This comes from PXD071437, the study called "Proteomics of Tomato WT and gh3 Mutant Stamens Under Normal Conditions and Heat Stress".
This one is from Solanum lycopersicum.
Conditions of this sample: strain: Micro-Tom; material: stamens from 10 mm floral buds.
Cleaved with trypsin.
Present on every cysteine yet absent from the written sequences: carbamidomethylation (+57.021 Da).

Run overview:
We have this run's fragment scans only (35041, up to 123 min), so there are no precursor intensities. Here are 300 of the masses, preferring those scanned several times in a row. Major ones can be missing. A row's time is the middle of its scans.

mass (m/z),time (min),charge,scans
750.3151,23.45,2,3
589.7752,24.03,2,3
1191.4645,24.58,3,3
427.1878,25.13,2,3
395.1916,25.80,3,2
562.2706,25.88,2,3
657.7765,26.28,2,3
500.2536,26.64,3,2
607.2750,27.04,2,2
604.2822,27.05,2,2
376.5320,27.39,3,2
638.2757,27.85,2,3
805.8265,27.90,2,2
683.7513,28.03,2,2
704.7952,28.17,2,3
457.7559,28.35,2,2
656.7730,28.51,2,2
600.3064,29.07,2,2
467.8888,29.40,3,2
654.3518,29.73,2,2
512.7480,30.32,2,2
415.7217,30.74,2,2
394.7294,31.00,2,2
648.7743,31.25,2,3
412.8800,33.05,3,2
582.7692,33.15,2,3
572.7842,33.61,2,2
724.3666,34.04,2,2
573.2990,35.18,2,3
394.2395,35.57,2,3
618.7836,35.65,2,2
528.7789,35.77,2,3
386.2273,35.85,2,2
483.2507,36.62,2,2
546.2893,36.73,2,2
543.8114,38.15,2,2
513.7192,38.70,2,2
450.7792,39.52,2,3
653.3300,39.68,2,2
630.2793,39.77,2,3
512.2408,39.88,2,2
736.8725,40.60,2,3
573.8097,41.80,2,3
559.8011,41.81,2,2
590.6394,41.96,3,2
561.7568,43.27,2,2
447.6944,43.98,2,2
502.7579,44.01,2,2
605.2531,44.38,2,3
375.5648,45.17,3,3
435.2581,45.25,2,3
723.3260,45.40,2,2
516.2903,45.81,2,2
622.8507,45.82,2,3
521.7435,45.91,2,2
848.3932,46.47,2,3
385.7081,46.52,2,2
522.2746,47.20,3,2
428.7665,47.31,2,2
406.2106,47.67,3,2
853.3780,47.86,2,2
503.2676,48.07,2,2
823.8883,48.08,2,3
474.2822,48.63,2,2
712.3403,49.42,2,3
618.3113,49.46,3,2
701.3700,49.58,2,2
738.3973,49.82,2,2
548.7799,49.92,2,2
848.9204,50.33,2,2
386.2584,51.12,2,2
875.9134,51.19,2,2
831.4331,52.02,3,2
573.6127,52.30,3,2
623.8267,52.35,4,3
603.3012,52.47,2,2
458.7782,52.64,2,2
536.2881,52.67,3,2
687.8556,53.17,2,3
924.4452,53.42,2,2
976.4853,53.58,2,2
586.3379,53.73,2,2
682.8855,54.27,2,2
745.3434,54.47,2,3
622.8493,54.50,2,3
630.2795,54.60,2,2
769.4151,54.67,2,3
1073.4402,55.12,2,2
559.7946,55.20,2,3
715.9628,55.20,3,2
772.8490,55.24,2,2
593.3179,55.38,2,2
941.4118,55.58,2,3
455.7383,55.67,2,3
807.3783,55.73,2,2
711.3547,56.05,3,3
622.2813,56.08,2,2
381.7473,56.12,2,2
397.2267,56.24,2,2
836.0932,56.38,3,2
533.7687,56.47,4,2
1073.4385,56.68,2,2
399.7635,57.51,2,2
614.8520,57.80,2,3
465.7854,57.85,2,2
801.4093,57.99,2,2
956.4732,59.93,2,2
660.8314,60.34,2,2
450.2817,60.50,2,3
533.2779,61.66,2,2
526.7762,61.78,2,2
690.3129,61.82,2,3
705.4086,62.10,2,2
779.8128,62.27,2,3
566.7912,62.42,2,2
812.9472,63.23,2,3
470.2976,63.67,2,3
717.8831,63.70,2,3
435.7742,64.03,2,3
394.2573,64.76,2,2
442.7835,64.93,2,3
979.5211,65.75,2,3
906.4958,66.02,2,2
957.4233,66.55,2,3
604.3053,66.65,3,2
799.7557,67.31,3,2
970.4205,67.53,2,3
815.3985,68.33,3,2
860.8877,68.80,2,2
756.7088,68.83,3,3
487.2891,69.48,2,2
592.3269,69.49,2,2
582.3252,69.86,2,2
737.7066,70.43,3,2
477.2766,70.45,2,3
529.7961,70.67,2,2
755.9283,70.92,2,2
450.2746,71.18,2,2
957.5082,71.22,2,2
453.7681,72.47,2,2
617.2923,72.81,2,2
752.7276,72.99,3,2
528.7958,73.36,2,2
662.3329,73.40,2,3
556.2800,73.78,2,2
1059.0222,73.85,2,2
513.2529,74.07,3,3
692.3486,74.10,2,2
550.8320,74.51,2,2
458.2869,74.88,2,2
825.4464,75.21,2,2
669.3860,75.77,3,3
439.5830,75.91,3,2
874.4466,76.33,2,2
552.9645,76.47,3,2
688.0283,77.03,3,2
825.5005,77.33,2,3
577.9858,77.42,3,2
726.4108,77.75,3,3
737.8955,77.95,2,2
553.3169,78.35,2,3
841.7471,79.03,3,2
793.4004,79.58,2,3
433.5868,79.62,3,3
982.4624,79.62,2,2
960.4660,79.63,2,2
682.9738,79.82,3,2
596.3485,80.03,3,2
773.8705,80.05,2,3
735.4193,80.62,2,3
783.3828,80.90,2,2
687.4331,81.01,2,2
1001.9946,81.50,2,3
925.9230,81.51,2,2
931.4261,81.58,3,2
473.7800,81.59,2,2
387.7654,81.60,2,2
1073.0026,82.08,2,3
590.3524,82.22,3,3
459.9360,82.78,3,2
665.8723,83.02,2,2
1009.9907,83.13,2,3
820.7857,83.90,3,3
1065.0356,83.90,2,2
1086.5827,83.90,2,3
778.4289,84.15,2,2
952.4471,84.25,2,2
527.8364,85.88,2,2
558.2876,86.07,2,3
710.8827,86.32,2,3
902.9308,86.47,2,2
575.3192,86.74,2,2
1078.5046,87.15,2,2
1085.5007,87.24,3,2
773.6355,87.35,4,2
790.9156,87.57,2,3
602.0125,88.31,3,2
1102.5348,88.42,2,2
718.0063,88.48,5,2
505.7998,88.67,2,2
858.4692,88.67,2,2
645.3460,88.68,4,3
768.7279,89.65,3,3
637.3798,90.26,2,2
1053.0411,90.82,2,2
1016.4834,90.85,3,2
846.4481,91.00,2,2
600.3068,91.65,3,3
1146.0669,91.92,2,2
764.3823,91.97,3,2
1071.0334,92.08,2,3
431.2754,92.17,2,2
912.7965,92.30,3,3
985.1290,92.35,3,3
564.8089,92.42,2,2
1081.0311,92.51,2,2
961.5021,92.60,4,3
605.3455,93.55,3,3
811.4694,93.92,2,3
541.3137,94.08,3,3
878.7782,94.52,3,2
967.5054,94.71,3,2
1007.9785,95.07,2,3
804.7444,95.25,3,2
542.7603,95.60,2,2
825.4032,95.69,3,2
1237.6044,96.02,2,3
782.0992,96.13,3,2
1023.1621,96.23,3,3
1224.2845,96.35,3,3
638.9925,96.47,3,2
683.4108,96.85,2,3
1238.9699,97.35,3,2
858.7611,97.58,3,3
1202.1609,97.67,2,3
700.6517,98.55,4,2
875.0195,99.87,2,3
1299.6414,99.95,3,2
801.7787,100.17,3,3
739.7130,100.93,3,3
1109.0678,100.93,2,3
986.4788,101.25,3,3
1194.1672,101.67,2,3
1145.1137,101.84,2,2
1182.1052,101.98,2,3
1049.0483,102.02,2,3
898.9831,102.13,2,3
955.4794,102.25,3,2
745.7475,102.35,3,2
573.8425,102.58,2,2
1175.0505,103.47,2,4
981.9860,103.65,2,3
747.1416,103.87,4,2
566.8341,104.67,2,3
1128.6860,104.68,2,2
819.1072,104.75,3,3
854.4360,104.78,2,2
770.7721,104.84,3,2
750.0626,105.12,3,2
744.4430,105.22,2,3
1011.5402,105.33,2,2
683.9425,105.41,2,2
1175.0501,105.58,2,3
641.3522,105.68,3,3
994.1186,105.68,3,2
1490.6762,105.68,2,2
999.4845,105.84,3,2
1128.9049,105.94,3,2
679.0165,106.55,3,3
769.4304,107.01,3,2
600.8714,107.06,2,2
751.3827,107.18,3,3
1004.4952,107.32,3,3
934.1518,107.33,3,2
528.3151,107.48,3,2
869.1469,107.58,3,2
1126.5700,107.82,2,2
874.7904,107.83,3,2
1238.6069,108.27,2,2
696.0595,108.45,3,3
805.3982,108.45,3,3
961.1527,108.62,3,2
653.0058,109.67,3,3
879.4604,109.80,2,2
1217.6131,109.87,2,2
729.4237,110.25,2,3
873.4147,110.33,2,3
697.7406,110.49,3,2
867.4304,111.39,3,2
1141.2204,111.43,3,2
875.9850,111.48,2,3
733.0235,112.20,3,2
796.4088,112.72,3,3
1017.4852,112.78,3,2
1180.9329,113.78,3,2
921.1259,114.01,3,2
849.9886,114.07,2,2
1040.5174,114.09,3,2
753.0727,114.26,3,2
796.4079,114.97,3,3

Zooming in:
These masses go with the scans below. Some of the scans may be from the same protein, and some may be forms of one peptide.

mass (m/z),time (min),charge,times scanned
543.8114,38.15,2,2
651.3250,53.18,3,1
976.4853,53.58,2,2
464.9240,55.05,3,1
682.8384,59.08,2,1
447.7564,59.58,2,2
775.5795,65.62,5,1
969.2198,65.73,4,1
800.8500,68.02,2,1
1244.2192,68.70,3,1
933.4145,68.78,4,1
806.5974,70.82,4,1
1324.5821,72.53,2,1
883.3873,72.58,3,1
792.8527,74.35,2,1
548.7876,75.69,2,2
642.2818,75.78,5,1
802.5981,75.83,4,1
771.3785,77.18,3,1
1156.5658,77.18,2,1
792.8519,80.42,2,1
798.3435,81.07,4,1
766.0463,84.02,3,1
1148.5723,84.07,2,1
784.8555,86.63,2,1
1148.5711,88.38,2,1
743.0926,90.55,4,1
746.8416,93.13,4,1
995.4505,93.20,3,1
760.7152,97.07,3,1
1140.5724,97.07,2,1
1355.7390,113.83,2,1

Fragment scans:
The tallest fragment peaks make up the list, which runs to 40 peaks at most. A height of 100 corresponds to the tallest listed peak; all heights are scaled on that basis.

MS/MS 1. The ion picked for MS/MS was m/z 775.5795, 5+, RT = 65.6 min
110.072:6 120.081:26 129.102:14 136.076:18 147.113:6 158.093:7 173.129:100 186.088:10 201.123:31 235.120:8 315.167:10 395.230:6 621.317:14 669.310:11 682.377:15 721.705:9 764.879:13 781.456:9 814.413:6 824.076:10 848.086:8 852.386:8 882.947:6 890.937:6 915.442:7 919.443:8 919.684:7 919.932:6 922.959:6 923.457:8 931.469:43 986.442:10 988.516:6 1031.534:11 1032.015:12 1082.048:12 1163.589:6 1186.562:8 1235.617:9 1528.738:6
Ion assignments: y1 +K 147.113, y3 +TF 395.230, y6 +TSV 682.377, y7 +V 781.456, y14 1528.738, y14(2+) 764.879, y15(2+) +V 814.413, y16(2+) +H 882.947, y17(2+) +P 931.469, y17(3+) 621.317, y19(2+) +SL 1031.534, y20(2+) +T 1082.048, y20(3+) 721.705, y21(2+) +Y 1163.589, y23(2+) +GS 1235.617, y23(3+) 824.076, b2 +TV 201.123, b3 +N 315.167, b11 1186.562, y1-18 129.102, y17-17(2+) 922.959, a2 173.129, int. NA-28 158.093, int. NA 186.088, int. PH 235.120, imm(H) 110.072, imm(F) 120.081, imm(Y) 136.076, y17-17(2+) M+1 923.457
Best hit: TVNADELDKAEFAGSYTSLPHVHGSNTNHVTSVTFK (fairly high)
Source protein: catechol oxidase (A0A3Q7HQM5)

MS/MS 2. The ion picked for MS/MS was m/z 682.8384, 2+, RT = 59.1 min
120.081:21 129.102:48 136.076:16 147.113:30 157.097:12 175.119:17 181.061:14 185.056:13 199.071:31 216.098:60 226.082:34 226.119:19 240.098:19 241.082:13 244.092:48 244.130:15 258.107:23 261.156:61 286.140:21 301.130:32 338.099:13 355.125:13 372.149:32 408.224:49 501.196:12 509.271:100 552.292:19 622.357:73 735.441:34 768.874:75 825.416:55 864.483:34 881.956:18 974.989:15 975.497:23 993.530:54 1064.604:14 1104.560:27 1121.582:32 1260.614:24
Ion assignments: y1 +K 147.113, y2 +N 261.156, y3 +F 408.224, y4 +T 509.271, y5 +L 622.357, y6 +I 735.441, y7 +E 864.483, y8 +E 993.530, y9 +Q 1121.582, b2 +NE 244.092, b3 +Q 372.149, b4 +E 501.196, y1-18 129.102, y2-17 244.130, y9-17 1104.560, y9-18(2+) 552.292, b2-18 226.082, b3-17 355.125, a2 216.098, int. EQ-18 240.098, int. EQ 258.107, imm(F) 120.081
Best hit: NEQEEILTFNK (high)
Source protein: catechol oxidase (A0A3Q7HQM5)

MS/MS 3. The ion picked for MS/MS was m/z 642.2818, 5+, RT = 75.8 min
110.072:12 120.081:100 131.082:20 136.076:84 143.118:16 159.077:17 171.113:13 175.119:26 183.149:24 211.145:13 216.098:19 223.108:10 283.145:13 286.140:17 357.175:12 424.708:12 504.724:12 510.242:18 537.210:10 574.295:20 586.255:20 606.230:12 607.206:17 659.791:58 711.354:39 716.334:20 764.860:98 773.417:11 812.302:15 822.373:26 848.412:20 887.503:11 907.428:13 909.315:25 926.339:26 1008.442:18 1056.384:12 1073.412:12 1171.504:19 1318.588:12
Ion assignments: y1 +R 175.119, y5 574.295, y6 +H 711.354, y7 +H 848.412, y7(2+) 424.708, y8 +C 1008.442, y8(2+) 504.724, y9 +Y 1171.504, y9(2+) 586.255, y10(2+) +F 659.791, y11(2+) +L 716.334, y12(2+) +P 764.860, y12(3+) 510.242, y13(2+) +D 822.373, y15(2+) +GL 907.428, b8 812.302, b9 +N 926.339, b10 +F 1073.412, b10(2+) 537.210, b6-18 606.230, b6-17 607.206, b9-17 909.315, b10-17 1056.384, int. SA-28 131.082, int. GL-28 143.118, int. SA 159.077, int. GL 171.113, int. PL-28 183.149, int. PL 211.145, int. SAG 216.098, int. GLD 286.140, int. AGLD 357.175, imm(H) 110.072, imm(F) 120.081, imm(Y) 136.076
Best hit: QGHGEDMGNFYSAGLDPLFYCHHANVDR (high)
Source protein: catechol oxidase (A0A3Q7HQM5)

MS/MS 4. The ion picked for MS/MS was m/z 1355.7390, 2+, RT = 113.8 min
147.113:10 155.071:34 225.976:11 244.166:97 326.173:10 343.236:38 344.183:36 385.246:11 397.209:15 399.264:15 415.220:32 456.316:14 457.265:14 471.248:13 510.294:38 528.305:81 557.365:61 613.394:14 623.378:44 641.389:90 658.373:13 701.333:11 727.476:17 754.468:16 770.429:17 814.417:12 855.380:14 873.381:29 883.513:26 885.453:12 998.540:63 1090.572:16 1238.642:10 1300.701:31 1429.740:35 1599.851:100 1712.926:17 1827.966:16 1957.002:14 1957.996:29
Ion assignments: y1 +K 147.113, y2 +P 244.166, y3 +V 343.236, y4 +L 456.316, y5 +T 557.365, y7 +AV 727.476, y12 1300.701, y13 +E 1429.740, y15 +GL 1599.851, y16 +I 1712.926, y17 +D 1827.966, y18 +E 1957.002, b4 399.264, b5 +E 528.305, b6 +L 641.389, b7 +L 754.468, b8 +E 883.513, b9 +D 998.540, b5-18 510.294, b6-18 623.378, a6 613.394, int. ITE-18 326.173, int. ITE 344.183, int. TIAV 385.246, int. AITE 415.220, int. ITEL 457.265, int. LLED 471.248, y18 M+1 1957.996
Best hit: LAITELLEDIGLEDEDTIAVTLVPK (high)
Source protein: catechol oxidase (A0A3Q7HQM5)

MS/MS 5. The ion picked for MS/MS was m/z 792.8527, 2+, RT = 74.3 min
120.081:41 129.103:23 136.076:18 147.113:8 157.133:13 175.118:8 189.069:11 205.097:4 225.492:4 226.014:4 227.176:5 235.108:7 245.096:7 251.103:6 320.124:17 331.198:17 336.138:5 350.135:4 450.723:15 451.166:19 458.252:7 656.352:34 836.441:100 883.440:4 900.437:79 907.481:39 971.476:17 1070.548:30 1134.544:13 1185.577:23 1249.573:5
Ion assignments: y1 +R 175.118, y3 +PW 458.252, y5 +PT 656.352, y7 +PM[+15.9949] 900.437, y7(2+) 450.723, y8 +A 971.476, y9 +Y 1134.544, y10 +D 1249.573, b2 +MG 189.069, b3 +F 336.138, b4 +D 451.166, y7-64 836.441, y8-64 907.481, y9-64 1070.548, y10-64 1185.577, int. GF 205.097, int. YA 235.108, int. PM[+15.9949] 245.096, int. GFD 320.124, int. DYA 350.135, imm(F) 120.081, imm(Y) 136.076
Best hit: MGFDYAPM[+15.9949]PTPWR (high)
Source protein: catechol oxidase (A0A3Q7HQM5)

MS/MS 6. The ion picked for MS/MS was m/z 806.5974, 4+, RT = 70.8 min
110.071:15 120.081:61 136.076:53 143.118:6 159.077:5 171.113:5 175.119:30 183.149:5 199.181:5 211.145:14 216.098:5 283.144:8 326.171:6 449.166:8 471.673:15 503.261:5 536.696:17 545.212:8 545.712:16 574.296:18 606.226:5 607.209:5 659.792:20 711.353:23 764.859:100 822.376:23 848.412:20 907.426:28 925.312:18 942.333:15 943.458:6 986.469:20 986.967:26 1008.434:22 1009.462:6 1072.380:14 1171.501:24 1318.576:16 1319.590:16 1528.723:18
Against scan 3, this peptide measures about 15.99 Da heavier. Shared peaks include scan 3's y6, y7, y8, y9, y10(2+), y12(2+), y13(2+) and y15(2+). Moved by the same mass, divided by the ion's charge: that scan's b9 to 942.333, b10(2+) to 545.212.
Ion assignments: y1 +R 175.119, y4 +NVD 503.261, y5 +A 574.296, y6 +H 711.353, y7 +H 848.412, y8 +C 1008.434, y9 +Y 1171.501, y10 +F 1318.576, y10(2+) 659.792, y12 +PL 1528.723, y12(2+) 764.859, y13(2+) +D 822.376, y15(2+) +GL 907.426, y17(2+) +SA 986.469, b9 942.333, b9(2+) 471.673, b10(2+) +F 545.212, b6-18 606.226, b6-17 607.209, b9-17 925.312, b10-17 1072.380, b10-17(2+) 536.696, int. GL-28 143.118, int. SA 159.077, int. GL 171.113, int. PL-28 183.149, int. PL 211.145, int. SAG 216.098, int. LDP 326.171, imm(H) 110.071, imm(F) 120.081, imm(Y) 136.076, y17(2+) M+1 986.967, y10 M+1 1319.590
Best hit: QGHGEDM[+15.9949]GNFYSAGLDPLFYCHHANVDR (high)
Source protein: catechol oxidase (A0A3Q7HQM5)

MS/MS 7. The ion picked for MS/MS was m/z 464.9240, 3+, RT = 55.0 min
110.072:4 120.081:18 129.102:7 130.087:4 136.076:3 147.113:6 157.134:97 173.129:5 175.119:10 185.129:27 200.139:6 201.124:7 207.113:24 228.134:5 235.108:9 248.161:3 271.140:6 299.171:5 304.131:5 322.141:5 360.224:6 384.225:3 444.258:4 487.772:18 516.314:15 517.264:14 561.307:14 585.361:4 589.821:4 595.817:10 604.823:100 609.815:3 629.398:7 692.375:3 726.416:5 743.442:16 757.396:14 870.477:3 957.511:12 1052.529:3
Ion assignments: y1 +R 175.119, y8(2+) 444.258, y9(2+) +S 487.772, y10(2+) +F 561.307, y11(2+) +S 604.823, b2 +AI 185.129, y7-17 757.396, y8-17 870.477, y9-17 957.511, y11-18(2+) 595.817, a2 157.134, int. IS-28 173.129, int. IS 201.124, int. SF-28 207.113, int. SF 235.108, int. SFS-18 304.131, int. SFS 322.141, imm(F) 120.081
Best hit: AISFSITRPASSR (low); or AISFSLTRPASSR (low)
Source protein: catechol oxidase (A0A3Q7HQM5)
Likely co-fragmented peptide: ALNLGVNVK (2+), giving y1 147.113, b3 299.171, y3 360.224, y5 516.314, y6 629.398, y7 743.442

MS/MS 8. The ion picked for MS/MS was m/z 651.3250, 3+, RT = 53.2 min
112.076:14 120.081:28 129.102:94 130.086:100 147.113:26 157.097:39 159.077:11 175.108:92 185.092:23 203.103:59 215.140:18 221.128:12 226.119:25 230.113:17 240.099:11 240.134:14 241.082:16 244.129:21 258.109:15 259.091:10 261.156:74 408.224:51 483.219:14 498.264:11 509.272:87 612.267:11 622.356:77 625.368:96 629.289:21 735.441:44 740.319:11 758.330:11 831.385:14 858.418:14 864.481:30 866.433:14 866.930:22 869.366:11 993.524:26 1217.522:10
Compared with scan 2, this peptide measures about 587.29 Da heavier. Shared peaks include scan 2's y1, y2, y3, y4, y5, y6, y7 and y8. Shifted by that mass: that scan's b2 to 831.385 (b7 here).
Ion assignments: y1 +K 147.113, y2 +N 261.156, y3 +F 408.224, y4 +T 509.272, y5 +L 622.356, y6 +I 735.441, y7 +E 864.481, y8 +E 993.524, b2 +TT 203.103, b7 831.385, b10 +QEE 1217.522, y1-18 129.102, y1-17 130.086, y2-17 244.129, y14-18(2+) 866.433, y14-17(2+) 866.930, b2-18 185.092, a2 175.108, int. LT 215.140, int. TQ 230.113, int. QE-18 240.099, int. EE-18 241.082, int. QE 258.109, int. EE 259.091, imm(F) 120.081
Best hit: TTQEKNEQEEILTFNK (high)
Source protein: catechol oxidase (A0A3Q7HQM5)

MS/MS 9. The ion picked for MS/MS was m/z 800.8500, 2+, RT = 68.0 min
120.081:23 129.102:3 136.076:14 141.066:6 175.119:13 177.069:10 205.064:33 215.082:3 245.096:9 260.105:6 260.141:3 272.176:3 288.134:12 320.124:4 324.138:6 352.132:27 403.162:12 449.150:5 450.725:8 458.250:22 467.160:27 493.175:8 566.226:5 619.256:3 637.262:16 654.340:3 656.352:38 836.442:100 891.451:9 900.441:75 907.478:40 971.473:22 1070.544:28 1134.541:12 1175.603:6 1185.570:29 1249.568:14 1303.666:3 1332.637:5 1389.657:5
Compared with scan 5, this peptide measures about 15.99 Da heavier. The peaks in common include scan 5's y1, y3, y5, y7, y7(2+), y8, y9 and y10. Moved by the same mass: that scan's b2 to 205.064, b3 to 352.132, b4 to 467.160.
Ion assignments: y1 +R 175.119, y3 +PW 458.250, y5 +PT 656.352, y7 +PM[+15.9949] 900.441, y7(2+) 450.725, y8 +A 971.473, y9 +Y 1134.541, y10 +D 1249.568, b2 +M[+15.9949]G 205.064, b3 +F 352.132, b4 +D 467.160, y7-64 836.442, y8-64 907.478, y9-64 1070.544, y10-64 1185.570, y11-64 1332.637, y12-64 1389.657, b2-64 141.066, b3-64 288.134, b4-64 403.162, b4-18 449.150, b5-64 566.226, b6-64 637.262, a2 177.069, a3 324.138, int. PM[+15.9949] 245.096, int. GFD 320.124, imm(F) 120.081, imm(Y) 136.076
Best hit: M[+15.9949]GFDYAPM[+15.9949]PTPWR (fairly high); or MGYDYAPM[+15.9949]PTPWR (very low)
Source protein: catechol oxidase (A0A3Q7HQM5)

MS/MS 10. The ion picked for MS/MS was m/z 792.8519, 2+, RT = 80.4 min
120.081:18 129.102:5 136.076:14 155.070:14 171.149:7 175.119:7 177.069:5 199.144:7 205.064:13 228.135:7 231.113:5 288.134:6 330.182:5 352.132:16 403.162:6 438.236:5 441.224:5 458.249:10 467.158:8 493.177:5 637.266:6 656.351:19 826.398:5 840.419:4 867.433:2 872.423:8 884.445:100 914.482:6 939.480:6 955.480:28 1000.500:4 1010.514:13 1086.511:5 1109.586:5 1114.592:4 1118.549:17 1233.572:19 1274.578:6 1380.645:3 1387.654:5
The same precursor as scan 5, but 6 min later. A modification may sit on another residue here, which would move the fragments between the two sites. Shared peaks include scan 5's y1, y3 and y5.
Ion assignments: y1 +R 175.119, y3 +PW 458.249, y5 +PT 656.351, y7 +PM 884.445, y8 +A 955.480, y9 +Y 1118.549, y10 +D 1233.572, y11 +F 1380.645, b2 +M[+15.9949]G 205.064, b3 +F 352.132, b4 +D 467.158, y3-17 441.224, b3-64 288.134, b4-64 403.162, a2 177.069, imm(F) 120.081, imm(Y) 136.076
Best hit: M[+15.9949]GFDYAPMPTPWR (fairly high)
Source protein: catechol oxidase (A0A3Q7HQM5)
Likely co-fragmented peptide: FTVQVALDSSVGSFK (2+), giving y4 438.236, y8 826.398, y9 939.480, y10 1010.514, y11 1109.586

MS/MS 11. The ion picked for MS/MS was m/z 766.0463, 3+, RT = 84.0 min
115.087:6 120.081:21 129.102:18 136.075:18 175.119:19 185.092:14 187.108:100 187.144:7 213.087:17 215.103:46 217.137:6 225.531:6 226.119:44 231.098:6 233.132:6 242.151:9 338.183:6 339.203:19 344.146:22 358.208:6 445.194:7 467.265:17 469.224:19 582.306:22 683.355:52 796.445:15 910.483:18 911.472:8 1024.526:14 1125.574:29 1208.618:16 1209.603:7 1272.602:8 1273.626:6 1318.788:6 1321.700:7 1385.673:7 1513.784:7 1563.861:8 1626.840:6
Ion assignments: y1 +R 175.119, y2 +Y 338.183, y3 +M 469.224, y4 +L 582.306, y5 +T 683.355, y6 +L 796.445, y7 +N 910.483, y9 +TN 1125.574, y13 1626.840, b2 +DV 215.103, b3 +E 344.146, b4 +T 445.194, b9 1024.526, b11 +M[+15.9949]T 1272.602, y10-64 1208.618, y11-64 1321.700, a2 187.108, int. ET-18 213.087, int. PQ 226.119, int. ET 231.098, int. QL 242.151, int. PQL 339.203, int. PQLQ 467.265, imm(Y) 136.075
Best hit: DVETPQLQIM[+15.9949]TNNLTLMYR (fairly high)
Source protein: catechol oxidase (A0A3Q7HQM5)

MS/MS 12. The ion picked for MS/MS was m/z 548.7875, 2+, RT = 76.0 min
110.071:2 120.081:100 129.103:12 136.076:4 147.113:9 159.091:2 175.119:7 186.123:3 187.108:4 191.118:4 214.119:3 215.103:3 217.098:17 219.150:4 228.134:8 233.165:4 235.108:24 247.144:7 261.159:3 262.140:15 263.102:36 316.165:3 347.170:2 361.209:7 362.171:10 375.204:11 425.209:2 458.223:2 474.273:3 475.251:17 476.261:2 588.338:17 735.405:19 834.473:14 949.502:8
Ion assignments: y1 +K 147.113, y2 +D 262.140, y3 +V 361.209, y4 +N 475.251, y5 +L 588.338, y6 +F 735.405, y7 +V 834.473, y8 +D 949.502, b2 +FD 263.102, b3 +V 362.171, y1-18 129.103, y4-17 458.223, a2 235.108, int. NV-28 186.123, int. DV-28 187.108, int. NV 214.119, int. DV 215.103, int. VF-28 219.150, int. LN 228.134, int. FL-28 233.165, int. VF 247.144, int. FL 261.159, int. FLN 375.204, int. VFLN 474.273, imm(F) 120.081
Best hit: FDVFLNVDK (high)
Source protein: catechol oxidase (A0A3Q7HQM5)

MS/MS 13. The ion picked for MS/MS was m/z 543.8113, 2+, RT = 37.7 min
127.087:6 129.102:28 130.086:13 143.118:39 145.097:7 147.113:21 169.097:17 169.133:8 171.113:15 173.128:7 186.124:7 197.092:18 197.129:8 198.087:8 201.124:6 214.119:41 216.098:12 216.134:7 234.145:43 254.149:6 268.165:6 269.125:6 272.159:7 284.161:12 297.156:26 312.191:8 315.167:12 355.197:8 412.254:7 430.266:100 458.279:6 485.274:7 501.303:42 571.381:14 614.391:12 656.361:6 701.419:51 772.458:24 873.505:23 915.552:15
Ion assignments: y1 +K 147.113, y2 +S 234.145, y4 +PV 430.266, y5 +A 501.303, y6 +I 614.391, y7 +S 701.419, y8 +A 772.458, y9 +T 873.505, b2 +VN 214.119, b3 +T 315.167, y1-18 129.102, y1-17 130.086, y2-18 216.134, y4-18 412.254, y10-18(2+) 485.274, b2-17 197.092, b3-18 297.156, a2 186.124, int. AP 169.097, int. PV-28 169.133, int. SI-28 173.128, int. PV 197.129, int. NT-18 198.087, int. SI 201.124, int. NT 216.098, int. ASI-18 254.149, int. APV 268.165, int. ASI 272.159, int. PVS 284.161, int. APVS 355.197
Best hit: VNTASIAPVSK (high)
Source protein: catechol oxidase (A0A3Q7HQM5)

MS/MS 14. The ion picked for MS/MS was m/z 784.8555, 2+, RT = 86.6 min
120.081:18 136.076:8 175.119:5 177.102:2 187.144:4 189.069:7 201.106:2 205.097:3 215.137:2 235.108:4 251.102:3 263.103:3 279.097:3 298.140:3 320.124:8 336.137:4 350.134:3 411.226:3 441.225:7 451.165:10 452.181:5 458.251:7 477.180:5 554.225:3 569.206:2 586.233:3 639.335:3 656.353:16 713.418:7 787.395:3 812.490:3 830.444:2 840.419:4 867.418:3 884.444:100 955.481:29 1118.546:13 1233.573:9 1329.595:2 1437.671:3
Against scan 10, this peptide measures about 15.99 Da lighter. Shared peaks include scan 10's y1, y3, y5, y7, y8, y9 and y10. Shifted by that mass: that scan's b2 to 189.069, b3 to 336.137, b4 to 451.165.
Ion assignments: y1 +R 175.119, y3 +PW 458.251, y5 +PT 656.353, y6 +M 787.395, y7 +P 884.444, y8 +A 955.481, y9 +Y 1118.546, y10 +D 1233.573, y12 +GF 1437.671, b2 +MG 189.069, b3 +F 336.137, b4 +D 451.165, y3-17 441.225, y7-17 867.418, int. GF-28 177.102, int. GF 205.097, int. YA 235.108, int. DY-28 251.102, int. FD 263.103, int. DY 279.097, int. GFD 320.124, int. DYA 350.134, imm(F) 120.081, imm(Y) 136.076
Best hit: MGFDYAPMPTPWR (high)
Source protein: catechol oxidase (A0A3Q7HQM5)

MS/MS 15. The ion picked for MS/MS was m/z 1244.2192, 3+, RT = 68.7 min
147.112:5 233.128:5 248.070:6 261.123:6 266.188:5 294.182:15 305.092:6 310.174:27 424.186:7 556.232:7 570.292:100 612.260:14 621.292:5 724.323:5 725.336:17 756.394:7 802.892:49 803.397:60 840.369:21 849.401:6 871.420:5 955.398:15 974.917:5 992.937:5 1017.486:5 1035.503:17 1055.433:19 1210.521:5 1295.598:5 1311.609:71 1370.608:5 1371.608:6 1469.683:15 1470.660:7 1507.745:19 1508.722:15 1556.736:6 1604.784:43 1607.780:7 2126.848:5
Ion assignments: y1 +K 147.112, y2 +Y 310.174, y4 +PY 570.292, y6 +SV 756.394, y7 +D 871.420, y11 1311.609, y13 +PV 1507.745, y14 +P 1604.784, y14(2+) 802.892, b2 +SC 248.070, b3 +G 305.092, b6 +VAH 612.260, b7 +I 725.336, b8 +D 840.369, b9 +D 955.398, b12(2+) +KGT 621.292, b13 +E 1370.608, b14 +V 1469.683, b19 2126.848, b22(2+) +PPV 1210.521, b18-18(2+) 974.917, b19-17(2+) 1055.433, int. PY-28 233.128, int. PY 261.123, int. PPV 294.182, int. PYY 424.186, y14(2+) M+1 803.397, b13 M+1 1371.608
Best hit: SCGVAHIDDKGTEVSYSCCPPVPDDIDSVPYYK (high)
Source protein: catechol oxidase (A0A3Q7HQM5)

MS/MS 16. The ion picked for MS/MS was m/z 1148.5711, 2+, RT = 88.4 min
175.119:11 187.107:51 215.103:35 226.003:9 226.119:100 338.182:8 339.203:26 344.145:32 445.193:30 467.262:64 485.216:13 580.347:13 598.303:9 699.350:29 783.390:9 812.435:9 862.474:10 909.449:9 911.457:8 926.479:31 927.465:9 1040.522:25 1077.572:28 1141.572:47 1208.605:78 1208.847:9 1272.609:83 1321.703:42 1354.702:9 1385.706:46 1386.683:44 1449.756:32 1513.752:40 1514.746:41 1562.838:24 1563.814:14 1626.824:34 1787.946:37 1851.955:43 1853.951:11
The same neutral mass as scan 11, in a different charge state, but 4 min later. A modification may sit on another residue here, which would move the fragments between the two sites. The peaks in common include that scan's b2, b3, b4, y1, y2 and y13.
Ion assignments: y1 +R 175.119, y2 +Y 338.182, y3 +M[+15.9949] 485.216, y4 +L 598.303, y5 +T 699.350, y6 +L 812.435, y7 +N 926.479, y8 +N 1040.522, y9 +T 1141.572, y10 +M 1272.609, y11 +I 1385.706, y12 +Q 1513.752, y13 +L 1626.824, y15 +PQ 1851.955, b2 +DV 215.103, b3 +E 344.145, b4 +T 445.193, b7 +PQL 783.390, b8 +Q 911.457, y7-64 862.474, y7-17 909.449, y9-64 1077.572, y10-64 1208.605, y11-64 1321.703, y12-64 1449.756, y13-64 1562.838, y15-64 1787.946, a2 187.107, int. PQ 226.119, int. PQL 339.203, int. PQLQ 467.262, int. PQLQI 580.347, y12 M+1 1514.746
Best hit: DVETPQLQIMTNNLTLM[+15.9949]YR (high)
Source protein: catechol oxidase (A0A3Q7HQM5)

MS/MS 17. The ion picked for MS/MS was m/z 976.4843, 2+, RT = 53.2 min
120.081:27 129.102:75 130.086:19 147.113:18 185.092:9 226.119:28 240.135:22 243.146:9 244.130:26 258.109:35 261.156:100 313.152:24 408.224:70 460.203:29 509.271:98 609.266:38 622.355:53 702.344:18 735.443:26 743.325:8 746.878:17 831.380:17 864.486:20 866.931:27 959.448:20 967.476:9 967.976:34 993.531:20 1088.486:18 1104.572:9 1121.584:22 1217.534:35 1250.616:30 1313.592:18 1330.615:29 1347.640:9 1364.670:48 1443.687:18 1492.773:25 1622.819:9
Same neutral mass as scan 8, in a different charge state and at about the same time. The peaks in common include that scan's y1, y2, y3, y4, y5, y6, y7 and y8.
Ion assignments: y1 +K 147.113, y2 +N 261.156, y3 +F 408.224, y4 +T 509.271, y5 +L 622.355, y6 +I 735.443, y7 +E 864.486, y8 +E 993.531, y9 +Q 1121.584, y10 +E 1250.616, y11 +N 1364.670, y12 +K 1492.773, y12(2+) 746.878, b4 460.203, b6 +KN 702.344, b7 +E 831.380, b8 +Q 959.448, b9 +E 1088.486, b10 +E 1217.534, b10(2+) 609.266, b11 +I 1330.615, b12 +L 1443.687, y1-18 129.102, y1-17 130.086, y2-18 243.146, y2-17 244.130, y9-17 1104.572, y11-17 1347.640, y14-17(2+) 866.931, b2-18 185.092, b3-18 313.152, b11-17 1313.592, prec-18(2+) 967.476, prec-17(2+) 967.976, int. QE 258.109, imm(F) 120.081
Best hit: TTQEKNEQEEILTFNK (high)
Source protein: catechol oxidase (A0A3Q7HQM5)

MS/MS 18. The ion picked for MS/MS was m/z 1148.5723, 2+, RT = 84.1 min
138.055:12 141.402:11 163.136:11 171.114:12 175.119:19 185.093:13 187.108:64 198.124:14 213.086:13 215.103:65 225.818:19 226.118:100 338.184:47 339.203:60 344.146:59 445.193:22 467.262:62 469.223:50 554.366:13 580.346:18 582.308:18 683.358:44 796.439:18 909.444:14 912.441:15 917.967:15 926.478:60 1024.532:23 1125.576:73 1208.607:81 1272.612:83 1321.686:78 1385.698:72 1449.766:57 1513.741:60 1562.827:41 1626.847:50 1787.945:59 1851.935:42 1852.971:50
The same precursor as scan 16, but 4 min earlier. A modification may sit on another residue here, which would move the fragments between the two sites. Shared peaks include that scan's b3, b4, y1, y2, y11, y12, y13 and y15.
Ion assignments: y1 +R 175.119, y2 +Y 338.184, y3 +M 469.223, y4 +L 582.308, y5 +T 683.358, y6 +L 796.439, y9 +TNN 1125.576, y11 +IM[+15.9949] 1385.698, y12 +Q 1513.741, y13 +L 1626.847, y15 +PQ 1851.935, y15(2+) 926.478, b2 +DV 215.103, b3 +E 344.146, b4 +T 445.193, b9 1024.532, b11 +M[+15.9949]T 1272.612, y10-64 1208.607, y15-64 1787.945, y15-17(2+) 917.967, a2 187.108, int. PQ-28 198.124, int. PQ 226.118, int. PQL 339.203, int. PQLQ 467.262, int. PQLQI 580.346
Best hit: DVETPQLQIM[+15.9949]TNNLTLMYR (fairly high)
Source protein: catechol oxidase (A0A3Q7HQM5)

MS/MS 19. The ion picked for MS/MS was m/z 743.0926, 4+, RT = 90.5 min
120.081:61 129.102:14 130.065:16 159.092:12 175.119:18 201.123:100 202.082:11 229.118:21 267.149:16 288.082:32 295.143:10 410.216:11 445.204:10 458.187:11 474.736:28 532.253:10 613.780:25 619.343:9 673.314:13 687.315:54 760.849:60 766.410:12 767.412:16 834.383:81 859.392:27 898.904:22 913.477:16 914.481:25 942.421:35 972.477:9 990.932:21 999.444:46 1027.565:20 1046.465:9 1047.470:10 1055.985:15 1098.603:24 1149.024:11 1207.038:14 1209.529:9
Ion assignments: y1 +R 175.119, y6(2+) 410.216, y7(2+) +E 474.736, y8(2+) +D 532.253, y9(2+) +Y 613.780, y10(2+) +F 687.315, y11(2+) +F 760.849, y12(2+) +F 834.383, y13(2+) +E 898.904, y14(2+) +S 942.421, y15(2+) +N 999.444, y16(2+) +L 1055.985, y17(2+) +W 1149.024, b2 +DL 229.118, b6 673.314, b7 +W 859.392, b8 +L 972.477, y8-17 1046.465, y9-17 1209.529, y15-17(2+) 990.932, y16-17(2+) 1047.470, a2 201.123, int. SN 202.082, int. FF-28 267.149, int. FF 295.143, int. SNKD 445.204, imm(F) 120.081, imm(W) 159.092
Best hit: DLSNKDWLNSEFFFYDENRNPYR (high)
Source protein: catechol oxidase (A0A3Q7HQM5)
Likely co-fragmented peptide: DGDVALFFGLSGTGK (2+), giving b3 288.082, b5 458.187, y7 619.343, y8 766.410, y9 913.477

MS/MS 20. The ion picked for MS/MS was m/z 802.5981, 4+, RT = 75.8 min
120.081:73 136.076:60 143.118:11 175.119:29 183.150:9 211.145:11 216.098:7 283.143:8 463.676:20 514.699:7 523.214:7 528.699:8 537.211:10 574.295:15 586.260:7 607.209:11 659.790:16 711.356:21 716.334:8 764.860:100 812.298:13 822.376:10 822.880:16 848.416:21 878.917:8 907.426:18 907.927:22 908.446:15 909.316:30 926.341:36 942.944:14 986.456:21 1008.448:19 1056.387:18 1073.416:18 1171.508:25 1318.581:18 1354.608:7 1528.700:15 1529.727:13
Same neutral mass as scan 3, at another charge and at about the same time. Shared peaks include that scan's y8, y9, y9(2+), y10(2+), y11(2+), y12(2+), y13(2+) and y15(2+).
Ion assignments: y1 +R 175.119, y5 574.295, y6 +H 711.356, y7 +H 848.416, y8 +C 1008.448, y9 +Y 1171.508, y9(2+) 586.260, y10 +F 1318.581, y10(2+) 659.790, y11(2+) +L 716.334, y12 +P 1528.700, y12(2+) 764.860, y13(2+) +D 822.376, y14(2+) +L 878.917, y15(2+) +G 907.426, y16(2+) +A 942.944, y17(2+) +S 986.456, b8 812.298, b9 +N 926.341, b9(2+) 463.676, b10 +F 1073.416, b10(2+) 537.211, b6-17 607.209, b9-17 909.316, b10-17 1056.387, b10-17(2+) 528.699, int. PL-28 183.150, int. PL 211.145, int. SAG 216.098, imm(F) 120.081, imm(Y) 136.076, y13(2+) M+1 822.880, y15(2+) M+1 907.927
Best hit: QGHGEDMGNFYSAGLDPLFYCHHANVDR (high)
Source protein: catechol oxidase (A0A3Q7HQM5)

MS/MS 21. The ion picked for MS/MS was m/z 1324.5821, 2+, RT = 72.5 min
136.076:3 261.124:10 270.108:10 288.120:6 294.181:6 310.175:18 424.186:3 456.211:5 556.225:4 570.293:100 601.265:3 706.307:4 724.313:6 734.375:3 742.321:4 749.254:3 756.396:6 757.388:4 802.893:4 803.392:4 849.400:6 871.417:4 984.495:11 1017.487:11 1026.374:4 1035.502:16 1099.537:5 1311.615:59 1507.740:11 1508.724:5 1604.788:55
Compared with scan 15, this peptide measures about 1082.49 Da lighter. Recurring here: that scan's y2, y4, y6, y7, y11, y13, y14 and y14(2+). Shifted by that mass: scan 15's b13 to 288.120 (b3 here).
Ion assignments: y2 +YK 310.175, y4 +PY 570.293, y6 +SV 756.396, y7 +D 871.417, y8 +I 984.495, y9 +D 1099.537, y11 +PD 1311.615, y13 +PV 1507.740, y14 +P 1604.788, y14(2+) 802.893, b3 +GTE 288.120, b7 724.313, b3-18 270.108, b5-18 456.211, b7-18 706.307, b9-18 1026.374, int. PY 261.124, int. PPV 294.181, int. PYY 424.186, int. PDDID 556.225, imm(Y) 136.076, y14(2+) M+1 803.392
Best hit: GTEVSYSCCPPVPDDIDSVPYYK (high)
Source protein: catechol oxidase (A0A3Q7HQM5)

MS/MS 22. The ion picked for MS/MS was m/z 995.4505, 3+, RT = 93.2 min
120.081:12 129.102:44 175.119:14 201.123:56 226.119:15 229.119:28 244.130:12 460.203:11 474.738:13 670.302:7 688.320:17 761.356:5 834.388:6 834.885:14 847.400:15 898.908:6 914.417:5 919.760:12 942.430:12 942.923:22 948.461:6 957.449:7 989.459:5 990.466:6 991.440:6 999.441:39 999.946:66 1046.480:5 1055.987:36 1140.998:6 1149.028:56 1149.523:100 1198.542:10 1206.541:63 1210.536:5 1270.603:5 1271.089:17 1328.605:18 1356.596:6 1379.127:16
Ion assignments: y1 +R 175.119, y7 948.461, y7(2+) 474.738, y12(2+) 834.388, y13(2+) +E 898.908, y14(2+) +S 942.430, y15(2+) +N 999.441, y16(2+) +L 1055.987, y17(2+) +W 1149.028, y18(2+) +D 1206.541, y19(2+) +K 1270.603, b2 +DL 229.119, b6 688.320, y8-17 1046.480, y10-17 1356.596, b6-18 670.302, a2 201.123, prec-18(3+) 989.459, int. DK 244.130, int. TDKD 460.203, imm(F) 120.081, y14(2+) M+1 942.923, y15(2+) M+1 999.946, y17(2+) M+1 1149.523
Best hit: DLTDKDWLNSEFFFYDENRNPYR (high)
Source protein: catechol oxidase (A0A3Q7HQM5)

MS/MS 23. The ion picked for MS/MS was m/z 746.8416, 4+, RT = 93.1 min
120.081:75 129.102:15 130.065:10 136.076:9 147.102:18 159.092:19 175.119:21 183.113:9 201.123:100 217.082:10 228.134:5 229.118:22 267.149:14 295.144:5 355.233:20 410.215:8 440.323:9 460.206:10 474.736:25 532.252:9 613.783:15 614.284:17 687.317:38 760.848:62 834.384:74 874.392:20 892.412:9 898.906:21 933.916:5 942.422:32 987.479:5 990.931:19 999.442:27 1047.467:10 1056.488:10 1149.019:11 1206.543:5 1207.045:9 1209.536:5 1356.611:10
The same neutral mass as scan 22, in a different charge state and at about the same time. Shared peaks include that scan's y1, y7(2+), y12(2+), y13(2+), y14(2+), y15(2+), y17(2+) and y18(2+).
Ion assignments: y1 +R 175.119, y6(2+) 410.215, y7(2+) +E 474.736, y8(2+) +D 532.252, y9(2+) +Y 613.783, y10(2+) +F 687.317, y11(2+) +F 760.848, y12(2+) +F 834.384, y13(2+) +E 898.906, y14(2+) +S 942.422, y15(2+) +N 999.442, y17(2+) +WL 1149.019, y18(2+) +D 1206.543, b2 +DL 229.118, b7 874.392, b8 +L 987.479, y9-17 1209.536, y14-17(2+) 933.916, y15-17(2+) 990.931, y16-17(2+) 1047.467, a2 201.123, int. TD 217.082, int. LN 228.134, int. FF-28 267.149, int. FF 295.144, int. TDKD 460.206, imm(F) 120.081, imm(Y) 136.076, imm(W) 159.092, y9(2+) M+1 614.284, y18(2+) M+1 1207.045
Best hit: DLTDKDWLNSEFFFYDENRNPYR (high)
Source protein: catechol oxidase (A0A3Q7HQM5)

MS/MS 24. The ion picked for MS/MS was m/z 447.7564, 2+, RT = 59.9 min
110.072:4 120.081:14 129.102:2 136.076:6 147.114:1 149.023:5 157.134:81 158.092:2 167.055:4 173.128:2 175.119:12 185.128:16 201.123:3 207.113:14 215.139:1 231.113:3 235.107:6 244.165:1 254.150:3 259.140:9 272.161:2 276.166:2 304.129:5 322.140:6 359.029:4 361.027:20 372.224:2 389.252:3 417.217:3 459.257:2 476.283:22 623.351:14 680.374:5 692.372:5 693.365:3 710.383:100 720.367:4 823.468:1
Ion assignments: y1 +R 175.119, y2 +T 276.166, y3 +I 389.252, y4 +S 476.283, y5 +F 623.351, y6 +S 710.383, y7 +I 823.468, b2 +AI 185.128, b3 +S 272.161, y1-17 158.092, y2-17 259.140, y3-17 372.224, y4-17 459.257, y6-18 692.372, b3-18 254.150, a2 157.134, a3 244.165, int. IS-28 173.128, int. IS 201.123, int. SF-28 207.113, int. IT 215.139, int. SF 235.107, int. SFS-18 304.129, int. SFS 322.140, imm(F) 120.081
Best hit: AISFSITR (medium); or AISFSLTR (very low)
Source protein: catechol oxidase (A0A3Q7HQM5)

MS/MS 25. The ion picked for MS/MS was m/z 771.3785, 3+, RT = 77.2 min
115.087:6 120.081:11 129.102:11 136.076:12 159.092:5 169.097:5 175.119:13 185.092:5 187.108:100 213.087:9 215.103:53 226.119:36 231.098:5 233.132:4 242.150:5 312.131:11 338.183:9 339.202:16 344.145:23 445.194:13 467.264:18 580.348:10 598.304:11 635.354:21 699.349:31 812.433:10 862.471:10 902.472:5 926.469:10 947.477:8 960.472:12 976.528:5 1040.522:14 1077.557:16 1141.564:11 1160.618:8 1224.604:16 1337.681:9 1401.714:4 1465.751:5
Compared with scan 18, this peptide measures about 15.98 Da heavier. Recurring here: that scan's b2, b3, b4, y1 and y2. Moved by the same mass: that scan's y4 to 598.304, y5 to 699.349, y6 to 812.433, y9 to 1141.564.
Ion assignments: y1 +R 175.119, y2 +Y 338.183, y4 +LM[+15.9949] 598.304, y5 +T 699.349, y6 +L 812.433, y7 +N 926.469, y8 +N 1040.522, y9 +T 1141.564, b2 +DV 215.103, b3 +E 344.145, b4 +T 445.194, y5-64 635.354, y8-64 976.528, y10-64 1224.604, y11-64 1337.681, y12-64 1465.751, a2 187.108, int. ET-18 213.087, int. PQ 226.119, int. ET 231.098, int. QL 242.150, int. PQL 339.202, int. PQLQ 467.264, int. PQLQI 580.348, imm(Y) 136.076
Best hit: DVETPQLQIM[+15.9949]TNNLTLM[+15.9949]YR (high)
Source protein: catechol oxidase (A0A3Q7HQM5)

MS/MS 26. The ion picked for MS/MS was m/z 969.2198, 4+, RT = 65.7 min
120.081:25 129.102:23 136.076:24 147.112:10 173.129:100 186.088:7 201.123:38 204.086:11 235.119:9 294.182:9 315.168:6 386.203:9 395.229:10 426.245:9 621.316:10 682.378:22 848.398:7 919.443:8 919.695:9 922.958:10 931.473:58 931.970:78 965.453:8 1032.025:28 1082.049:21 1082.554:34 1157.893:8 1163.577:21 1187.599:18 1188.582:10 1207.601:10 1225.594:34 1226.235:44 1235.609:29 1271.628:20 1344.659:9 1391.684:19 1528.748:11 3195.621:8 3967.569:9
The same neutral mass as scan 1, at another charge and at about the same time. The peaks in common include scan 1's y3, y6, y14, y17(2+), y17(3+), y20(2+), y21(2+) and y23(2+).
Ion assignments: y1 +K 147.112, y2 +F 294.182, y3 +T 395.229, y6 +TSV 682.378, y13 1391.684, y14 +H 1528.748, y17(2+) +PHV 931.473, y17(3+) 621.316, y20(2+) +TSL 1082.049, y21(2+) +Y 1163.577, y23(2+) +GS 1235.609, y25(2+) +FA 1344.659, b2 +TV 201.123, b3 +N 315.168, b4 +A 386.203, y1-18 129.102, y17-17(2+) 922.958, a2 173.129, int. NA 186.088, int. PH 235.119, imm(F) 120.081, imm(Y) 136.076, y17(2+) M+1 931.970, y20(2+) M+1 1082.554
Best hit: TVNADELDKAEFAGSYTSLPHVHGSNTNHVTSVTFK (fairly high)
Source protein: catechol oxidase (A0A3Q7HQM5)

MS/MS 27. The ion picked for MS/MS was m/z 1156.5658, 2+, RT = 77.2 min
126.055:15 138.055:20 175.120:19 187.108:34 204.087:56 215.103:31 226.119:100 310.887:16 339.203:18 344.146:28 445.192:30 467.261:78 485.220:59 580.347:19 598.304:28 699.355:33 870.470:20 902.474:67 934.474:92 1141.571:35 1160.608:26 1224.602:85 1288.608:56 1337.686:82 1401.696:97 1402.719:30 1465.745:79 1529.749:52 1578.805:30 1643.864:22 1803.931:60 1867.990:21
Same neutral mass as scan 25, in a different charge state and at about the same time. The peaks in common include scan 25's b2, b3, b4, y1, y4, y5 and y9.
Ion assignments: y1 +R 175.120, y3 +M[+15.9949]Y 485.220, y4 +L 598.304, y5 +T 699.355, y9 1141.571, y10 +M[+15.9949] 1288.608, y11 +I 1401.696, y12 +Q 1529.749, y15(2+) +PQL 934.474, b2 +DV 215.103, b3 +E 344.146, b4 +T 445.192, y10-64 1224.602, y11-64 1337.686, y12-64 1465.745, y15-64(2+) 902.474, a2 187.108, int. PQ 226.119, int. PQL 339.203, int. PQLQ 467.261, int. PQLQI 580.347
Best hit: DVETPQLQIM[+15.9949]TNNLTLM[+15.9949]YR (high)
Source protein: catechol oxidase (A0A3Q7HQM5)

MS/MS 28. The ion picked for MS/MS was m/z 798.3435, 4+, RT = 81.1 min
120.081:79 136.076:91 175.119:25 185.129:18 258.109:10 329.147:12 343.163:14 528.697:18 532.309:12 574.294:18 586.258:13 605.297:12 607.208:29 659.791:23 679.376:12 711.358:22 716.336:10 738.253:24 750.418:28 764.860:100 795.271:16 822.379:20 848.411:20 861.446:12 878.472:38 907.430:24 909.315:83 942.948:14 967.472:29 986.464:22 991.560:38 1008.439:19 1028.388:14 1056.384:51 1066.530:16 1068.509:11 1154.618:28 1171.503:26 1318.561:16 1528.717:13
Relative to scan 20, the neutral mass is about 17.02 Da lighter. Shared peaks include scan 20's y10(2+), y11(2+), y12, y12(2+), y13(2+), y15(2+), y16(2+) and y17(2+). Shifted by that mass, divided by the ion's charge: scan 20's b8 to 795.271, b9 to 909.315, b10 to 1056.384, b10(2+) to 528.697.
Ion assignments: y1 +R 175.119, y5 574.294, y6 +H 711.358, y7 +H 848.411, y8 +C 1008.439, y9 +Y 1171.503, y9(2+) 586.258, y10 +F 1318.561, y10(2+) 659.791, y11(2+) +L 716.336, y12 +P 1528.717, y12(2+) 764.860, y13(2+) +D 822.379, y15(2+) +GL 907.430, y15(3+) 605.297, y16(2+) +A 942.948, y17(2+) +S 986.464, b6 607.208, b7 +M 738.253, b8 +G 795.271, b9 +N 909.315, b10 +F 1056.384, b10(2+) 528.697, a10 1028.388, int. NVD 329.147, imm(F) 120.081, imm(Y) 136.076
Best hit: [-17.0265]-QGHGEDMGNFYSAGLDPLFYCHHANVDR (high)
Source protein: catechol oxidase (A0A3Q7HQM5)
Likely co-fragmented peptide: IAEQYIQAFSNIAK (2+), giving b2 185.129, y5 532.309, y6 679.376, y7 750.418, y8 878.472, y9 991.560, y10 1154.618

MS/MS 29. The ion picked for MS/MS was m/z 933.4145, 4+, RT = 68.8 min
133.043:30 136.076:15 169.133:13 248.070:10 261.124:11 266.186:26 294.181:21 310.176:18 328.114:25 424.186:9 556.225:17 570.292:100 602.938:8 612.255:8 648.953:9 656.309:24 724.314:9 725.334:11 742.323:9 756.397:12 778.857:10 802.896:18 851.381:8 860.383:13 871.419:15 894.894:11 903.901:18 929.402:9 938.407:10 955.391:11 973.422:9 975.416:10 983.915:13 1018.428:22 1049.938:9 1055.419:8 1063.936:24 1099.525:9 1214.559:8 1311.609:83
The same neutral mass as scan 15, in a different charge state and at about the same time. The peaks in common include scan 15's b7, b9, y2, y4, y6, y7, y11 and y14(2+).
Ion assignments: y2 +YK 310.176, y4 +PY 570.292, y6 +SV 756.397, y7 +D 871.419, y9 +DI 1099.525, y10 +D 1214.559, y11 +P 1311.609, y11(2+) 656.309, y14(2+) +PPV 802.896, b2 +SC 248.070, b6 612.255, b7 +I 725.334, b9 +DD 955.391, b15(2+) 778.857, b16(2+) +Y 860.383, b17(2+) +S 903.901, b17(3+) 602.938, b18(2+) +C 983.915, b19(2+) +C 1063.936, b16-18(2+) 851.381, b17-18(2+) 894.894, b19-17(2+) 1055.419, int. PY 261.124, int. PPV 294.181, int. PDD 328.114, int. PYY 424.186, int. PDDID 556.225, imm(C(cam)) 133.043, imm(Y) 136.076
Best hit: SCGVAHIDDKGTEVSYSCCPPVPDDIDSVPYYK (high)
Source protein: catechol oxidase (A0A3Q7HQM5)

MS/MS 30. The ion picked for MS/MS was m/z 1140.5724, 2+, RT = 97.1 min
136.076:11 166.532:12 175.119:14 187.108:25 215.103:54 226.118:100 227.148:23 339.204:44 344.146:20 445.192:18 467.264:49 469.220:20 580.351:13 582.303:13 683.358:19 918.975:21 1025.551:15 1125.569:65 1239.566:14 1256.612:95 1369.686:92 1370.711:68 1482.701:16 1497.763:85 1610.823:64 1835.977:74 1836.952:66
Compared with scan 11, this peptide measures about 15.99 Da lighter. Recurring here: that scan's b2, b3, b4, y1, y3, y4, y5 and y9. Moved by the same mass: that scan's b11 to 1256.612, y13 to 1610.823.
Ion assignments: y1 +R 175.119, y3 +MY 469.220, y4 +L 582.303, y5 +T 683.358, y9 1125.569, y11 +IM 1369.686, y12 +Q 1497.763, y13 +L 1610.823, y15 +PQ 1835.977, b2 +DV 215.103, b3 +E 344.146, b4 +T 445.192, b11 1256.612, y10-17 1239.566, a2 187.108, int. PQ 226.118, int. PQL 339.204, int. PQLQ 467.264, imm(Y) 136.076
Best hit: DVETPQLQIMTNNLTLMYR (fairly high)
Source protein: catechol oxidase (A0A3Q7HQM5)

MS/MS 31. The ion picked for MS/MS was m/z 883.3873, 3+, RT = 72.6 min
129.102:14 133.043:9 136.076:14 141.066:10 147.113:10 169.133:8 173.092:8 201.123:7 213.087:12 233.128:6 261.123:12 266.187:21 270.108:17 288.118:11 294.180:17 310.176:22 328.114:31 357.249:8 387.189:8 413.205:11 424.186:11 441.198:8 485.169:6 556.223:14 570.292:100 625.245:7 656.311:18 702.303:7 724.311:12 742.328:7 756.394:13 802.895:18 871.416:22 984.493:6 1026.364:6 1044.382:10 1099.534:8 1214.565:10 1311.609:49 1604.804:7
The same neutral mass as scan 21, at another charge and at about the same time. The peaks in common include scan 21's y4, y6, y7, y8, y9, y11, y14 and y14(2+).
Ion assignments: y1 +K 147.113, y2 +Y 310.176, y4 +PY 570.292, y6 +SV 756.394, y7 +D 871.416, y8 +I 984.493, y9 +D 1099.534, y10 +D 1214.565, y11 +P 1311.609, y11(2+) 656.311, y14 +PPV 1604.804, y14(2+) 802.895, b3 +GTE 288.118, b4 +V 387.189, b7 +SYS 724.311, b9 +CC 1044.382, y1-18 129.102, b2-18 141.066, b3-18 270.108, b9-18 1026.364, int. PD 213.087, int. PY-28 233.128, int. PY 261.123, int. PPV 294.180, int. PDD 328.114, int. PYY 424.186, int. PDDI 441.198, int. PDDID 556.223, imm(C(cam)) 133.043, imm(Y) 136.076
Best hit: GTEVSYSCCPPVPDDIDSVPYYK (high)
Source protein: catechol oxidase (A0A3Q7HQM5)

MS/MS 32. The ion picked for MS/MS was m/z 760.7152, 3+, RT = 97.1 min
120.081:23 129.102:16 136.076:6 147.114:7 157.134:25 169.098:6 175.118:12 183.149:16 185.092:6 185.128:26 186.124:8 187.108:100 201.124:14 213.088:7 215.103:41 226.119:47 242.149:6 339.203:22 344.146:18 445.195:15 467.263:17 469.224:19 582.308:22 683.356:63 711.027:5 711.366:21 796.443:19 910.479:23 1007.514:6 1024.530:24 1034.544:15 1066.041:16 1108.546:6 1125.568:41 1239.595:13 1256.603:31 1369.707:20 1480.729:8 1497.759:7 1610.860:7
The same neutral mass as scan 30, at another charge and at about the same time. Recurring here: scan 30's b11, y1, y3, y4, y5, y9, y11 and y12.
Ion assignments: y1 +R 175.118, y3 +MY 469.224, y4 +L 582.308, y5 +T 683.356, y6 +L 796.443, y7 +N 910.479, y9 +TN 1125.568, y11 +IM 1369.707, y12 +Q 1497.759, y13 +L 1610.860, b2 +DV 215.103, b3 +E 344.146, b4 +T 445.195, b9 1024.530, b11 +MT 1256.603, y9-17 1108.546, y12-17 1480.729, b9-17 1007.514, b11-17 1239.595, a2 187.108, int. PQ 226.119, int. QL 242.149, int. PQL 339.203, int. PQLQ 467.263, imm(Y) 136.076
Best hit: DVETPQLQIMTNNLTLMYR (fairly high)
Source protein: catechol oxidase (A0A3Q7HQM5)

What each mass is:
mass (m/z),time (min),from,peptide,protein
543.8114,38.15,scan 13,VNTASIAPVSK,catechol oxidase (A0A3Q7HQM5)
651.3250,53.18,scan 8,TTQEKNEQEEILTFNK,catechol oxidase (A0A3Q7HQM5)
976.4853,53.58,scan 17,TTQEKNEQEEILTFNK,catechol oxidase (A0A3Q7HQM5)
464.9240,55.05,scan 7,AISFSITRPASSR (I or L uncertain),catechol oxidase (A0A3Q7HQM5)
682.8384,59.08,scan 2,NEQEEILTFNK,catechol oxidase (A0A3Q7HQM5)
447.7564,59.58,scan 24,AISFSITR (I or L uncertain),catechol oxidase (A0A3Q7HQM5)
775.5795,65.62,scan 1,TVNADELDKAEFAGSYTSLPHVHGSNTNHVTSVTFK,catechol oxidase (A0A3Q7HQM5)
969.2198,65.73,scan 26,TVNADELDKAEFAGSYTSLPHVHGSNTNHVTSVTFK,catechol oxidase (A0A3Q7HQM5)
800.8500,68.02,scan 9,M[+15.9949]GFDYAPM[+15.9949]PTPWR,catechol oxidase (A0A3Q7HQM5)
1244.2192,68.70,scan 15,SCGVAHIDDKGTEVSYSCCPPVPDDIDSVPYYK,catechol oxidase (A0A3Q7HQM5)
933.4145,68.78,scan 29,SCGVAHIDDKGTEVSYSCCPPVPDDIDSVPYYK,catechol oxidase (A0A3Q7HQM5)
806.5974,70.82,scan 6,QGHGEDM[+15.9949]GNFYSAGLDPLFYCHHANVDR,catechol oxidase (A0A3Q7HQM5)
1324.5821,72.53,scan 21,GTEVSYSCCPPVPDDIDSVPYYK,catechol oxidase (A0A3Q7HQM5)
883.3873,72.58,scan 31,GTEVSYSCCPPVPDDIDSVPYYK,catechol oxidase (A0A3Q7HQM5)
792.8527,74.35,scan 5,MGFDYAPM[+15.9949]PTPWR,catechol oxidase (A0A3Q7HQM5)
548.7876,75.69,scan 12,FDVFLNVDK,catechol oxidase (A0A3Q7HQM5)
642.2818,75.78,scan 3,QGHGEDMGNFYSAGLDPLFYCHHANVDR,catechol oxidase (A0A3Q7HQM5)
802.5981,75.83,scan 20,QGHGEDMGNFYSAGLDPLFYCHHANVDR,catechol oxidase (A0A3Q7HQM5)
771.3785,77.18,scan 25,DVETPQLQIM[+15.9949]TNNLTLM[+15.9949]YR,catechol oxidase (A0A3Q7HQM5)
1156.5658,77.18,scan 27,DVETPQLQIM[+15.9949]TNNLTLM[+15.9949]YR,catechol oxidase (A0A3Q7HQM5)
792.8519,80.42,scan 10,M[+15.9949]GFDYAPMPTPWR,catechol oxidase (A0A3Q7HQM5)
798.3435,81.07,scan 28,[-17.0265]-QGHGEDMGNFYSAGLDPLFYCHHANVDR,catechol oxidase (A0A3Q7HQM5)
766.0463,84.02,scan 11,DVETPQLQIM[+15.9949]TNNLTLMYR,catechol oxidase (A0A3Q7HQM5)
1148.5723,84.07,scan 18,DVETPQLQIM[+15.9949]TNNLTLMYR,catechol oxidase (A0A3Q7HQM5)
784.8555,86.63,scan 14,MGFDYAPMPTPWR,catechol oxidase (A0A3Q7HQM5)
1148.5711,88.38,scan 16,DVETPQLQIMTNNLTLM[+15.9949]YR,catechol oxidase (A0A3Q7HQM5)
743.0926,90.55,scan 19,DLSNKDWLNSEFFFYDENRNPYR,catechol oxidase (A0A3Q7HQM5)
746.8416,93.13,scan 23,DLTDKDWLNSEFFFYDENRNPYR,catechol oxidase (A0A3Q7HQM5)
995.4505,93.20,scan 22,DLTDKDWLNSEFFFYDENRNPYR,catechol oxidase (A0A3Q7HQM5)
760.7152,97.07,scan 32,DVETPQLQIMTNNLTLMYR,catechol oxidase (A0A3Q7HQM5)
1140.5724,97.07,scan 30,DVETPQLQIMTNNLTLMYR,catechol oxidase (A0A3Q7HQM5)
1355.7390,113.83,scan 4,LAITELLEDIGLEDEDTIAVTLVPK,catechol oxidase (A0A3Q7HQM5)

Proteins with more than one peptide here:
- Scans 1, 2, 3, 4, 5, 6, 7, 8, 9, 10, 11, 12, 13, 14, 15, 16, 17, 18, 19, 20, 21, 22, 23, 24, 25, 26, 27, 28, 29, 30, 31 and 32: 15 peptides of catechol oxidase (A0A3Q7HQM5). These scans cover residues 382-404, 416-428, 441-451, 461-489, 500-569, 630-662, 809-827, 875-902 and 916-938 of its 1121 residues.